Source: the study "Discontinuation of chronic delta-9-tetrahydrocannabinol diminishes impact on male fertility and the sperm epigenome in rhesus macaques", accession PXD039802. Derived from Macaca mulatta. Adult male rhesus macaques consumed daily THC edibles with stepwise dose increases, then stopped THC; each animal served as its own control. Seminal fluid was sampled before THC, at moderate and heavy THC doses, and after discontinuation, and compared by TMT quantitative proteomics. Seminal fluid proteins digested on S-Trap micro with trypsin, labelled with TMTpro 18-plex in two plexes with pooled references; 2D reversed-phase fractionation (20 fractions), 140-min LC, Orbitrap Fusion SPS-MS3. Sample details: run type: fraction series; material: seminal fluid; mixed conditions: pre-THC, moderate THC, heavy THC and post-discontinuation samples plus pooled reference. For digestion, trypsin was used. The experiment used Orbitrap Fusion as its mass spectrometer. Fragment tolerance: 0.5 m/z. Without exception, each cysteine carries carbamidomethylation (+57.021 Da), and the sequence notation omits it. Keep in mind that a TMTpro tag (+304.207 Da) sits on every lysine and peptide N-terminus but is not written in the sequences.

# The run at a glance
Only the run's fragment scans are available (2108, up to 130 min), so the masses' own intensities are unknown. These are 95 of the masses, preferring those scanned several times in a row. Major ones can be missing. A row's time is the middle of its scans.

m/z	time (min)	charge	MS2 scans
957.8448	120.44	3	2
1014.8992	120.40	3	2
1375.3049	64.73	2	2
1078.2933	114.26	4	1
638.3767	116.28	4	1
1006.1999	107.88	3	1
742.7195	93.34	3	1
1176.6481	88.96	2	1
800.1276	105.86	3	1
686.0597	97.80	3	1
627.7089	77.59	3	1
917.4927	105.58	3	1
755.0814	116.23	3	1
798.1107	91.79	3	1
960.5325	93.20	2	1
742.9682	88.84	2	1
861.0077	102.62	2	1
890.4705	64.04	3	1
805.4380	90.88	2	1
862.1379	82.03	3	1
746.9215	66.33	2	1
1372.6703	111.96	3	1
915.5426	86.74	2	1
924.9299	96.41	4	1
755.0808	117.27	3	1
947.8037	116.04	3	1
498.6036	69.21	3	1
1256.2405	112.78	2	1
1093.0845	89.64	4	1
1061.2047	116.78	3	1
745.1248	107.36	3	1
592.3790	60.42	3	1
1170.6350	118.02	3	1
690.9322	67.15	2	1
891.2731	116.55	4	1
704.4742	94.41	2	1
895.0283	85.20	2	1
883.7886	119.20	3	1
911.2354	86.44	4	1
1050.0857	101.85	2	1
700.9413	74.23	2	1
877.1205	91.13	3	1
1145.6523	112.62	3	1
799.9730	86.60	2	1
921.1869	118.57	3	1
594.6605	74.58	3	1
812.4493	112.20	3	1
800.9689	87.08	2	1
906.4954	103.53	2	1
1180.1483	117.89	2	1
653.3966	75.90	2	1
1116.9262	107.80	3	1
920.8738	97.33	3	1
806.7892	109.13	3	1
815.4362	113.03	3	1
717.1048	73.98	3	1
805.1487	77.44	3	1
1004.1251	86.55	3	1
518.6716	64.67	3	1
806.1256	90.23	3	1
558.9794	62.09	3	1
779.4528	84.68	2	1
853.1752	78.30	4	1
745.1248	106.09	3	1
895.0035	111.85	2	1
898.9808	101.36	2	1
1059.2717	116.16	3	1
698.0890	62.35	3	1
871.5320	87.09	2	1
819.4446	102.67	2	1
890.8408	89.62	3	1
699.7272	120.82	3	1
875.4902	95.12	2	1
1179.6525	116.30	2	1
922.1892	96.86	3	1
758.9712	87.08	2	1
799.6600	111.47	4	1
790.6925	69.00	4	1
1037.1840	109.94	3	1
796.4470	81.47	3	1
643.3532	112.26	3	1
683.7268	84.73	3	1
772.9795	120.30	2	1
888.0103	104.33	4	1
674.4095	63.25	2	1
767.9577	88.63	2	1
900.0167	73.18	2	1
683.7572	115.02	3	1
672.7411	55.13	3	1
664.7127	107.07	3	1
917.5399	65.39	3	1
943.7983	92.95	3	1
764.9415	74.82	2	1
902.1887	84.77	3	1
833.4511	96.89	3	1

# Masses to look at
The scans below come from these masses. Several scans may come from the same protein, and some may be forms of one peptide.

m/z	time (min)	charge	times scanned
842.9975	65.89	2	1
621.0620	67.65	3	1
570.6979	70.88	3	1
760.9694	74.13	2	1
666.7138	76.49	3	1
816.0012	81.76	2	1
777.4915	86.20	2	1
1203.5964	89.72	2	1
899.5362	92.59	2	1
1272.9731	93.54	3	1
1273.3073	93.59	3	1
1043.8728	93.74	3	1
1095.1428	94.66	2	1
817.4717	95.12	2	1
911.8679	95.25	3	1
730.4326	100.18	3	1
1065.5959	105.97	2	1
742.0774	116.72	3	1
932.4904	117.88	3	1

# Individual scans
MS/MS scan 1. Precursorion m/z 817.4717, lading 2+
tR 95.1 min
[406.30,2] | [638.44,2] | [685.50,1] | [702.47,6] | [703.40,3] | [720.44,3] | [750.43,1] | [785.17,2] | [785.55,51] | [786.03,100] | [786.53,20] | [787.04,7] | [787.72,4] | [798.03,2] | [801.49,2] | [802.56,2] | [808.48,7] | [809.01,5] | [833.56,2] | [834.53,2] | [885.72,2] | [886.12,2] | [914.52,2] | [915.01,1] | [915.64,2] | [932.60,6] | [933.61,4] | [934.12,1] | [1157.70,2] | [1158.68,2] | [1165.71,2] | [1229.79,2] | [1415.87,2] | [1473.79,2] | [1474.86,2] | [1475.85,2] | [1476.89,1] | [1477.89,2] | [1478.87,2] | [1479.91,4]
Top hit: TAGWIVPIGM[+15.9949]LR - 0.80
Protein: Lactotransferrin (LTF, F7BYZ5), if the peptide is right
Assigned peaks: 406.30 -> b(1); 720.44 -> b(4); 808.48 -> p-H2O^2+; 833.56 -> b(5); 932.60 -> b(6); 933.61 -> b(6) isotope; 1157.70 -> y(10); 1158.68 -> y(10) isotope

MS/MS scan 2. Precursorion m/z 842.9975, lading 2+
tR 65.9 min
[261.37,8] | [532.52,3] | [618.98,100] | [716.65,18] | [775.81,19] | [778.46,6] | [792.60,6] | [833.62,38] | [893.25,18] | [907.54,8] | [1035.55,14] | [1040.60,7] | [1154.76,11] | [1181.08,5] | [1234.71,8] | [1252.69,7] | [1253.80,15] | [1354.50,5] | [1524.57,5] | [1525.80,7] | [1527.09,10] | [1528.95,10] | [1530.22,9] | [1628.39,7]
Top hit: QVLFDQQAK - 0.99
Protein: Lactotransferrin (LTF, F7BYZ5)
Assigned peaks: 532.52 -> b(2); 778.46 -> y(4); 792.60 -> b(4); 833.62 -> p-H2O^2+; 907.54 -> b(5); 1035.55 -> b(6); 1040.60 -> y(6); 1252.69 -> y(8)

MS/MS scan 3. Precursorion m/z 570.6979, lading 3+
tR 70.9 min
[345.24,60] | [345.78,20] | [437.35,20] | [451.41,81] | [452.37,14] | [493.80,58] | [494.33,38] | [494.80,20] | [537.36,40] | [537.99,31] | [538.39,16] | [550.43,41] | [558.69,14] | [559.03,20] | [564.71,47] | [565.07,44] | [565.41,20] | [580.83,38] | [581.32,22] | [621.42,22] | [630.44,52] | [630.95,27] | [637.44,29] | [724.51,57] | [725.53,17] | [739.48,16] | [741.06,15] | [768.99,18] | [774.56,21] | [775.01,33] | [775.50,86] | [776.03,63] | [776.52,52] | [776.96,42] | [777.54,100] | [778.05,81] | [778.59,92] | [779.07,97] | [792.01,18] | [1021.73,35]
Top hit: RIDIALSSVK - 0.99
Protein: Galectin-3-binding protein (LGALS3BP, A0A5F8ARF6)
Assigned peaks: 345.24 -> b(3)^2+; 437.35 -> b(5)^2+; 451.41 -> y(1); 452.37 -> y(1) isotope; 493.80 -> b(6)^2+; 537.36 -> b(7)^2+; 550.43 -> y(2); 564.71 -> p-H2O^3+; 580.83 -> b(8)^2+; 621.42 -> b(9)-H2O^2+; 630.44 -> b(9)^2+; 637.44 -> y(3); 724.51 -> y(4); 725.53 -> y(4) isotope; 774.56 -> a(4); 1021.73 -> y(7)

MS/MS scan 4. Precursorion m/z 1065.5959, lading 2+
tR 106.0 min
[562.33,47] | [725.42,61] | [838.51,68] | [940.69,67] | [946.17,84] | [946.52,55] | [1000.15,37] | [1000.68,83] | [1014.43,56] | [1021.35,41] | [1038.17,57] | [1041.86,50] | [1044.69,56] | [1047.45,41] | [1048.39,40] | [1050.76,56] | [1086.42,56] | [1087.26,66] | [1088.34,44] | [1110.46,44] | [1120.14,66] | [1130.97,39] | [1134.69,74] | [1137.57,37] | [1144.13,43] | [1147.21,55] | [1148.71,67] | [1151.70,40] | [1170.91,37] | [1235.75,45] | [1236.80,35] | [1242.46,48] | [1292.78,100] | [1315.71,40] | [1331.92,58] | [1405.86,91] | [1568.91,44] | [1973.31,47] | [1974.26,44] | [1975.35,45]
Top hit: SGLYLGSGYLTAIQNLR - 0.90
Protein: Lactotransferrin (LTF, F7BYZ5)
Assigned peaks: 562.33 -> b(3); 725.42 -> b(4); 838.51 -> b(5); 1148.71 -> y(10); 1235.75 -> y(11); 1236.80 -> y(11) isotope; 1292.78 -> y(12); 1315.71 -> b(10); 1405.86 -> y(13); 1568.91 -> y(14)

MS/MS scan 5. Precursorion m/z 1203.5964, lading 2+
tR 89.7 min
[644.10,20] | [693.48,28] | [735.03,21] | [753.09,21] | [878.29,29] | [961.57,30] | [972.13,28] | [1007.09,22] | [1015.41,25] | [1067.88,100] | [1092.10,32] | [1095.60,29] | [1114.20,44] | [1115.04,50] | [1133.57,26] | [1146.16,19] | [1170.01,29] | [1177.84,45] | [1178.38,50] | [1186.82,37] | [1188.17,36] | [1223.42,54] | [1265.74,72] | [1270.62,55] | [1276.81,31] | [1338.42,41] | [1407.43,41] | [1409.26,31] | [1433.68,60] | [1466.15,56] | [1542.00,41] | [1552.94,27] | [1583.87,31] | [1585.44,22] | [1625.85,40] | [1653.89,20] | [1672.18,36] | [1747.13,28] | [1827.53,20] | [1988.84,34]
Top hit: IYTSPTWSASVTDSSWSAR - 0.60
Protein: Galectin-3-binding protein (LGALS3BP, A0A5F8ARF6), if the peptide is right
Assigned peaks: 693.48 -> y(6); 1095.60 -> y(10); 1988.84 -> y(18)

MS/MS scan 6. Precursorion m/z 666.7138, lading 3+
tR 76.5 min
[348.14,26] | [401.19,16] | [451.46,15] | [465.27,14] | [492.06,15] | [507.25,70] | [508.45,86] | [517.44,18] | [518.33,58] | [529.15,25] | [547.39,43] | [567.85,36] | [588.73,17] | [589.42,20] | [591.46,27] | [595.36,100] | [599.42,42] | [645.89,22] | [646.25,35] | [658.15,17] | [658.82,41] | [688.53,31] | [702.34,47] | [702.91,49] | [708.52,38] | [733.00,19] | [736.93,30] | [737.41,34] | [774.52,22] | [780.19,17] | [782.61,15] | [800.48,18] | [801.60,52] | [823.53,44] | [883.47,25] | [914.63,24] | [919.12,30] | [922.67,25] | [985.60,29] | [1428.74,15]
Top hit: VLFHPDYNISGK - 0.99
Protein: Complement C2 (C2, F6YJW2)
Assigned peaks: 401.19 -> b(4)^2+; 451.46 -> y(1); 507.25 -> b(6)^2+; 508.45 -> y(2); 517.44 -> b(2); 588.73 -> b(7)^2+; 595.36 -> y(3); 599.42 -> y(8)^2+; 646.25 -> b(8)^2+; 702.34 -> b(9)^2+; 708.52 -> y(4); 736.93 -> b(10)-H2O^2+; 774.52 -> b(11)^2+; 801.60 -> b(4); 985.60 -> y(6)

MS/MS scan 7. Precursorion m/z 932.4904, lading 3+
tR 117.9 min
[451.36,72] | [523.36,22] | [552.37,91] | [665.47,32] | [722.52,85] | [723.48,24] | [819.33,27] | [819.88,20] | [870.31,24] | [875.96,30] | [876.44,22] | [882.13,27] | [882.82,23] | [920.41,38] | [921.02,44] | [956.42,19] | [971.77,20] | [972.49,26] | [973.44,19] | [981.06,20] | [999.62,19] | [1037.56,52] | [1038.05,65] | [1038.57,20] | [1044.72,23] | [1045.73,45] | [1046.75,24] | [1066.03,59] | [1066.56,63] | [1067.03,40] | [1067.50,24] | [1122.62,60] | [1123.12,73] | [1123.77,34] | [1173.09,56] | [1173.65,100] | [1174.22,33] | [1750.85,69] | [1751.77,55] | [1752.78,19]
Top hit: WNYGFSCSSDELPILGLTK - 0.90
Protein: Galectin-3-binding protein (LGALS3BP, A0A5F8ARF6)
Assigned peaks: 451.36 -> y(1); 523.36 -> y(7)^2+; 552.37 -> y(2); 665.47 -> y(3); 722.52 -> y(4); 723.48 -> y(4) isotope; 819.33 -> b(11)^2+; 875.96 -> b(12)^2+; 972.49 -> b(5); 973.44 -> b(5) isotope; 981.06 -> b(14)^2+; 1037.56 -> b(15)^2+; 1045.73 -> y(7); 1046.75 -> y(7) isotope; 1066.03 -> b(16)^2+; 1122.62 -> b(17)^2+; 1173.09 -> b(18)^2+; 1750.85 -> b(12); 1751.77 -> b(12) isotope

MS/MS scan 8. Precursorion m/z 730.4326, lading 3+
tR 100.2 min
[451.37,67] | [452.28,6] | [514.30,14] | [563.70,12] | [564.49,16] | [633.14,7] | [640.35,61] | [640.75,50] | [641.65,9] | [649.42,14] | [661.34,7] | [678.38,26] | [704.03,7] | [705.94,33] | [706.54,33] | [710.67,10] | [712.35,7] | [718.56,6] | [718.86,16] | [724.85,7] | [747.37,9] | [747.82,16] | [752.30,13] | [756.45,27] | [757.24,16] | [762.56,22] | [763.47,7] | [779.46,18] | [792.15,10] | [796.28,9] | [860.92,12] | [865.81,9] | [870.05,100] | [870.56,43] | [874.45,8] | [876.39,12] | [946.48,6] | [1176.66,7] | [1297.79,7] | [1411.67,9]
Top hit: YLGPQYVTAITNLK - 0.90
Protein: Lactotransferrin (LTF, F7BYZ5)
Assigned peaks: 451.37 -> y(1); 452.28 -> y(1) isotope; 563.70 -> b(7)^2+; 564.49 -> y(2); 640.35 -> b(9)-H2O^2+; 649.42 -> b(9)^2+; 661.34 -> y(3)-NH3; 678.38 -> y(3); 705.94 -> b(10)^2+; 718.86 -> y(10)-H2O^2+; 747.37 -> b(11)-H2O^2+; 756.45 -> b(11)^2+; 762.56 -> y(4)-NH3; 763.47 -> y(4)-NH3 isotope; 779.46 -> y(4); 870.05 -> b(13)^2+; 874.45 -> y(5)-H2O; 946.48 -> y(6)-NH3; 1297.79 -> b(9)

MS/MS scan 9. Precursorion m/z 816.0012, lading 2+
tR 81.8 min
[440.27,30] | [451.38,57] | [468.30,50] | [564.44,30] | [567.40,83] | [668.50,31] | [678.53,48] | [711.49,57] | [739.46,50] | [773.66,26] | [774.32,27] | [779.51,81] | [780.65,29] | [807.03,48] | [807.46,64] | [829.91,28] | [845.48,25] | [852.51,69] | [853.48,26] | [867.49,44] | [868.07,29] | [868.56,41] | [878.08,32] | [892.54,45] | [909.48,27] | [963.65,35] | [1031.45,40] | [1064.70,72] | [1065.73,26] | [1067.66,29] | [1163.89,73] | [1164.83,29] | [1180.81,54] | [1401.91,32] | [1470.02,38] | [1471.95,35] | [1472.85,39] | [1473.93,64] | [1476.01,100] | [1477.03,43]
Relative to scan 8, this peptide measures about 558.29 Da lighter. Shared peaks include scan 8's y(1), y(2), y(3) and y(4). Moved by the same mass: that scan's b(9) to 739.46 (b(4) here).
Top hit: YVTAITNLK - 0.99
Protein: Lactotransferrin (LTF, F7BYZ5)
Assigned peaks: 440.27 -> a(1); 451.38 -> y(1); 468.30 -> b(1); 564.44 -> y(2); 567.40 -> b(2); 668.50 -> b(3); 678.53 -> y(3); 739.46 -> b(4); 779.51 -> y(4); 780.65 -> y(4) isotope; 807.03 -> p-H2O^2+; 852.51 -> b(5); 853.48 -> b(5) isotope; 892.54 -> y(5); 963.65 -> y(6); 1064.70 -> y(7); 1065.73 -> y(7) isotope; 1067.66 -> b(7); 1163.89 -> y(8); 1164.83 -> y(8) isotope; 1180.81 -> b(8)

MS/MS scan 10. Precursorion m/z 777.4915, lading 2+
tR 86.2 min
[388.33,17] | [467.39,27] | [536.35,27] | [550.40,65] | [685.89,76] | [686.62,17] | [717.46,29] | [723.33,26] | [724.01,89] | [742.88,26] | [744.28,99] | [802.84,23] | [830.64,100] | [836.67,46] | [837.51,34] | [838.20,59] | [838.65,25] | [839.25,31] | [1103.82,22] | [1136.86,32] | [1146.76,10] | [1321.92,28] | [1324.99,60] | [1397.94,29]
Top hit: IDIALSSVK - 0.98
Protein: Galectin-3-binding protein (LGALS3BP, A0A5F8ARF6)
Assigned peaks: 550.40 -> y(2); 717.46 -> b(4); 830.64 -> b(5); 837.51 -> y(5); 1103.82 -> b(8); 1136.86 -> y(8)

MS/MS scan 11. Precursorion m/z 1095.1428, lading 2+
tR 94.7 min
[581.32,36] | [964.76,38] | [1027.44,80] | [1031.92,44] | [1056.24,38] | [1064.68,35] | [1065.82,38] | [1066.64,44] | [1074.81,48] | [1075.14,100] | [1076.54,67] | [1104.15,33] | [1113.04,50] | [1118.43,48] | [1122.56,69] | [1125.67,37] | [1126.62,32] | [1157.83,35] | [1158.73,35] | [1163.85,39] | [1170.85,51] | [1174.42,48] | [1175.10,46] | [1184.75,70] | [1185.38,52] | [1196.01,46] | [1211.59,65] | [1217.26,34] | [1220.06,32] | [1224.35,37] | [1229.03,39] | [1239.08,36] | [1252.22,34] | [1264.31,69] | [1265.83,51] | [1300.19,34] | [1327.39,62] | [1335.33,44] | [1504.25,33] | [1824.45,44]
Against scan 9, this peptide measures about 558.28 Da heavier. Shared peaks include that scan's y(7) and y(8). Moved by the same mass: scan 9's b(2) to 1125.67 (b(7) here).
Top hit: YLGPQYVTAITNLK - 0.60
Protein: Lactotransferrin (LTF, F7BYZ5), if the peptide is right
Assigned peaks: 581.32 -> b(2); 1064.68 -> y(7); 1125.67 -> b(7); 1126.62 -> b(7) isotope; 1163.85 -> y(8)

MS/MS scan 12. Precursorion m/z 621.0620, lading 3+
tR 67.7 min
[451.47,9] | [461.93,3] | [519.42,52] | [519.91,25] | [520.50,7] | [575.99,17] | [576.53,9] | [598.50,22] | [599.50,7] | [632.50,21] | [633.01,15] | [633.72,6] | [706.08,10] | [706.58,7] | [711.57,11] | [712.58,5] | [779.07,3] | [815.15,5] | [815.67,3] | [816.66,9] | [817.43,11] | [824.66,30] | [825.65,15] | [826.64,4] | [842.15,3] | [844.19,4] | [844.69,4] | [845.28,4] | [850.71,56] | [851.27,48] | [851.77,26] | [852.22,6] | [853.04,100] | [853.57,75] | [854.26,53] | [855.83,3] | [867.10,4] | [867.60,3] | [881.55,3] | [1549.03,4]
Top hit: GQKDLLFK - 0.99
Protein: Lactotransferrin (LTF, F7BYZ5)
Assigned peaks: 451.47 -> y(1); 519.42 -> b(4)^2+; 575.99 -> b(5)^2+; 598.50 -> y(2); 599.50 -> y(2) isotope; 632.50 -> b(6)^2+; 706.08 -> b(7)^2+; 711.57 -> y(3); 712.58 -> y(3) isotope; 824.66 -> y(4); 825.65 -> y(4) isotope

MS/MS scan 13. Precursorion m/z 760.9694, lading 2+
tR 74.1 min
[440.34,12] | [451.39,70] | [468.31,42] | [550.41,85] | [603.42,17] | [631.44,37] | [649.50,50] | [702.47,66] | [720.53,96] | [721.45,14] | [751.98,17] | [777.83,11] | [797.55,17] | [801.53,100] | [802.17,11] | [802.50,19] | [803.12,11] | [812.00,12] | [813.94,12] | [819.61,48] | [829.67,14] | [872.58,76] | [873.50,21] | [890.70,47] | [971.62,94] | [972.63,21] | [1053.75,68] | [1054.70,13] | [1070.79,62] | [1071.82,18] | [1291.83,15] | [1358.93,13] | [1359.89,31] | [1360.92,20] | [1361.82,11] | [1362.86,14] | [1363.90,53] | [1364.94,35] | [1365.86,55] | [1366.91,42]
Top hit: YYAVAVVK - 0.99
Protein: Lactotransferrin (LTF, F7BYZ5)
Assigned peaks: 440.34 -> a(1); 451.39 -> y(1); 468.31 -> b(1); 550.41 -> y(2); 603.42 -> a(2); 631.44 -> b(2); 649.50 -> y(3); 702.47 -> b(3); 720.53 -> y(4); 721.45 -> y(4) isotope; 751.98 -> p-H2O^2+; 801.53 -> b(4); 819.61 -> y(5); 872.58 -> b(5); 873.50 -> b(5) isotope; 890.70 -> y(6); 971.62 -> b(6); 972.63 -> b(6) isotope; 1053.75 -> y(7); 1054.70 -> y(7) isotope; 1070.79 -> b(7); 1071.82 -> b(7) isotope

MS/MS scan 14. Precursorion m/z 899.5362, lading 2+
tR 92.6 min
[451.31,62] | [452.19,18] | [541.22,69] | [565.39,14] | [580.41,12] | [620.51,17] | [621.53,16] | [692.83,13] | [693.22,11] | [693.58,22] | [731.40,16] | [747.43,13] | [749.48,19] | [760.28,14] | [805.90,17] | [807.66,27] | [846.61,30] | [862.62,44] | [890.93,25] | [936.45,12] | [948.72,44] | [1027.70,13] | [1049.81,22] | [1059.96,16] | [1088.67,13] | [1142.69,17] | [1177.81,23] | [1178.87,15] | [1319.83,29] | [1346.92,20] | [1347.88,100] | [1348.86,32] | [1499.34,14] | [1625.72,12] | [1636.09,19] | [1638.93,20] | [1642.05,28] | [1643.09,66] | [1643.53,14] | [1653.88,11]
Top hit: FQLNELQGLK - 0.99
Protein: Lactotransferrin (LTF, F7BYZ5)
Assigned peaks: 451.31 -> y(1); 452.19 -> y(1) isotope; 580.41 -> b(2); 693.58 -> b(3); 749.48 -> y(4); 807.66 -> b(4); 862.62 -> y(5); 890.93 -> p-H2O^2+; 936.45 -> b(5); 1049.81 -> b(6); 1088.67 -> y(7)-NH3; 1177.81 -> b(7); 1178.87 -> b(7) isotope; 1319.83 -> a(9); 1346.92 -> y(9); 1347.88 -> b(9); 1348.86 -> b(9) isotope

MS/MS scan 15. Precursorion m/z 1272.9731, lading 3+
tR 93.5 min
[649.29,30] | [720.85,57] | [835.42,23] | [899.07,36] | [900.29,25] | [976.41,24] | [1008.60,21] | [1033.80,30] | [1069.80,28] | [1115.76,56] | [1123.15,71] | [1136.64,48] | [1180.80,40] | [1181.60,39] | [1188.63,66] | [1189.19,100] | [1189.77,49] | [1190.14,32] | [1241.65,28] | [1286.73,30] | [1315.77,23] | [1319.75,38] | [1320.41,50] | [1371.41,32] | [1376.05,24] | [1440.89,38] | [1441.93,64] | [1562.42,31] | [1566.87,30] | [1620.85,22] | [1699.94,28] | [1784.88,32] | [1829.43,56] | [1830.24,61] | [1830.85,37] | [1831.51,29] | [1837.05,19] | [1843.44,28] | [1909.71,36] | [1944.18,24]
Top hit: LCVGTGENKCAFSSQEPYFGYSGAFK - 0.90
Protein: Lactotransferrin (LTF, F7BYZ5)
Assigned peaks: 835.42 -> b(5); 1033.80 -> y(7); 1115.76 -> b(15)-H2O^2+; 1180.80 -> y(8); 1189.19 -> b(16)^2+; 1440.89 -> y(10); 1699.94 -> a(10); 1784.88 -> y(13)

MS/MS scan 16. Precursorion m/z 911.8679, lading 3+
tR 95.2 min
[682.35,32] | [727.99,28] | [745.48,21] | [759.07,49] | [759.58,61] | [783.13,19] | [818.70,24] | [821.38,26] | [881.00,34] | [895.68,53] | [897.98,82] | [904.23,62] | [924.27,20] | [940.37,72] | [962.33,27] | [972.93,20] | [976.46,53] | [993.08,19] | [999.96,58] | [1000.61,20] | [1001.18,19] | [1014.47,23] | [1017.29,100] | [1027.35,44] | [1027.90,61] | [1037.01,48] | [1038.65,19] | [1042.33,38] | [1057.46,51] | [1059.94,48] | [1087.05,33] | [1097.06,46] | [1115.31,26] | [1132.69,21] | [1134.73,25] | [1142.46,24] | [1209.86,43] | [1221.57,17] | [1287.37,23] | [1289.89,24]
Top hit: no confident match

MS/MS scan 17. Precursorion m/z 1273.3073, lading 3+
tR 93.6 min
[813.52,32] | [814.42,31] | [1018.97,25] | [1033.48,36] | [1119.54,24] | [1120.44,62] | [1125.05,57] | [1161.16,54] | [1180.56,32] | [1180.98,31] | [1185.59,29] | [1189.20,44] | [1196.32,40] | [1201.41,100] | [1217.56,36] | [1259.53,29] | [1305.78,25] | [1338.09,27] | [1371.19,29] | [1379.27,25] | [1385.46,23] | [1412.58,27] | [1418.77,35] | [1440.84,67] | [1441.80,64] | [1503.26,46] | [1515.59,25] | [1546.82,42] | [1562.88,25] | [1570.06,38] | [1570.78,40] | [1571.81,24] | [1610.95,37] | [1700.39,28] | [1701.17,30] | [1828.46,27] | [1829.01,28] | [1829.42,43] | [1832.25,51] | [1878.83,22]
Against scan 15, this peptide measures about 1.00 Da heavier. The peaks in common include that scan's y(7), y(8) and y(10).
Top hit: LCVGTGENKCAFSSQ[+0.9840]EPYFGYSGAFK - 0.50; else LCVGTGEN[+0.9840]KCAFSSQEPYFGYSGAFK - 0.15
Protein: Lactotransferrin (LTF, F7BYZ5), if the peptide is right
Assigned peaks under the best match: 813.52 -> y(5); 1033.48 -> y(7); 1125.05 -> b(15)^2+; 1180.56 -> y(8); 1440.84 -> y(10); 1441.80 -> y(10) isotope; 1503.26 -> b(21)^2+; 1546.82 -> b(22)^2+; 1570.06 -> y(11); 1610.95 -> b(24)^2+

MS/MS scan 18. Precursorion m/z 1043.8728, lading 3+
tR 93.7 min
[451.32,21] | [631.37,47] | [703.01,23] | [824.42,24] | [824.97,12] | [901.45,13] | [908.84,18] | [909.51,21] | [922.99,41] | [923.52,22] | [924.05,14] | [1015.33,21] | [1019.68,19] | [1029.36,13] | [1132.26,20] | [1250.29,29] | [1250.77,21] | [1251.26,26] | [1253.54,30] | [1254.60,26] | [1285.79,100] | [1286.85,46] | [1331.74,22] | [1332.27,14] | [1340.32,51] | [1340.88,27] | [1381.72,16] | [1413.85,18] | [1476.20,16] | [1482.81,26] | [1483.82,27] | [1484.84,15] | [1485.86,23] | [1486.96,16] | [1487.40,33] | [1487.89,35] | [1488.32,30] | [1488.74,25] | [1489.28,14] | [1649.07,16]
Top hit: YYPYQSFQTPQHPSFLFQDK - 0.90
Protein: Galectin-3-binding protein (LGALS3BP, A0A5F8ARF6)
Assigned peaks: 451.32 -> y(1); 631.37 -> b(2); 824.42 -> y(11)^2+ or y(4)-NH3; 922.99 -> b(12)^2+; 1015.33 -> b(14)^2+; 1019.68 -> b(5); 1250.29 -> y(18)^2+; 1253.54 -> b(7); 1254.60 -> b(7) isotope; 1285.79 -> y(8); 1286.85 -> y(8) isotope; 1340.32 -> b(19)^2+; 1381.72 -> b(8); 1482.81 -> b(9); 1483.82 -> b(9) isotope

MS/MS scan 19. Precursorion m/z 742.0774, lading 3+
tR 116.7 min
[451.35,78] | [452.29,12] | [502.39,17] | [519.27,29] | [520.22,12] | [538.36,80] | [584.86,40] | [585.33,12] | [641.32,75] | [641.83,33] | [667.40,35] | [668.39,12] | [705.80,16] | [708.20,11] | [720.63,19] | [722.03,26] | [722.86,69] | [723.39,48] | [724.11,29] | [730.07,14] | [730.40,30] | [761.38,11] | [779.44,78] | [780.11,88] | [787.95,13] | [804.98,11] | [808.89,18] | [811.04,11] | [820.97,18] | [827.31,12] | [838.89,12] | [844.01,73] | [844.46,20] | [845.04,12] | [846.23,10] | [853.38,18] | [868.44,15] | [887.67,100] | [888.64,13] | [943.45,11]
Top hit: FSLDAAAGMLYLESK - 0.99
Protein: Tyrosine-protein kinase (FER, F7GUD3)
Assigned peaks: 451.35 -> y(1); 519.27 -> b(8)^2+; 538.36 -> y(2); 584.86 -> b(9)^2+; 641.32 -> b(10)^2+; 667.40 -> y(3); 668.39 -> y(3) isotope; 722.86 -> b(11)^2+; 779.44 -> b(12)^2+; 887.67 -> b(14)^2+; 943.45 -> y(5)

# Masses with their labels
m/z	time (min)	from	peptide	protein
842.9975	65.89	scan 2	QVLFDQQAK	LTF
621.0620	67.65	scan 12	GQKDLLFK	LTF
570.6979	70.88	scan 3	RIDIALSSVK	LGALS3BP
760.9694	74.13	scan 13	YYAVAVVK	LTF
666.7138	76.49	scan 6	VLFHPDYNISGK	Complement C2 (F6YJW2)
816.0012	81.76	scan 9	YVTAITNLK	LTF
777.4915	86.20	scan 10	IDIALSSVK	LGALS3BP
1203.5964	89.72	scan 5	IYTSPTWSASVTDSSWSAR (uncertain)	LGALS3BP, if the peptide is right
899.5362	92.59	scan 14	FQLNELQGLK	LTF
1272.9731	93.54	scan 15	LCVGTGENKCAFSSQEPYFGYSGAFK	LTF
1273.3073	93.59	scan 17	LCVGTGENKCAFSSQ[+0.9840]EPYFGYSGAFK (uncertain)	LTF, if the peptide is right
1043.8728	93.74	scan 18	YYPYQSFQTPQHPSFLFQDK	LGALS3BP
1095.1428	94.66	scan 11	YLGPQYVTAITNLK (uncertain)	LTF, if the peptide is right
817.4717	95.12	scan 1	TAGWIVPIGM[+15.9949]LR (uncertain)	LTF, if the peptide is right
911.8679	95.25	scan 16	no label	-
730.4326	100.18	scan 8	YLGPQYVTAITNLK	LTF
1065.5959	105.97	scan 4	SGLYLGSGYLTAIQNLR	LTF
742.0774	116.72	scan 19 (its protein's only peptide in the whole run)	FSLDAAAGMLYLESK	FER (rests on one peptide)
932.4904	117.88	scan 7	WNYGFSCSSDELPILGLTK	LGALS3BP

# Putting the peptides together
- Scans 2, 4, 8, 9, 12, 13, 14 and 15: 8 peptides of Lactotransferrin (LTF, F7BYZ5). These scans cover residues 111-118, 123-132, 191-216, 350-357, 372-388, 667-675 and 718-731 of its 747 residues. Scans 1, 11 and 17 may belong here too.
- Scans 3, 7, 10 and 18: 4 peptides of Galectin-3-binding protein (LGALS3BP, A0A5F8ARF6). These scans cover residues 243-252, 481-500 and 516-534 of its 611 residues. Scan 5 may belong here too.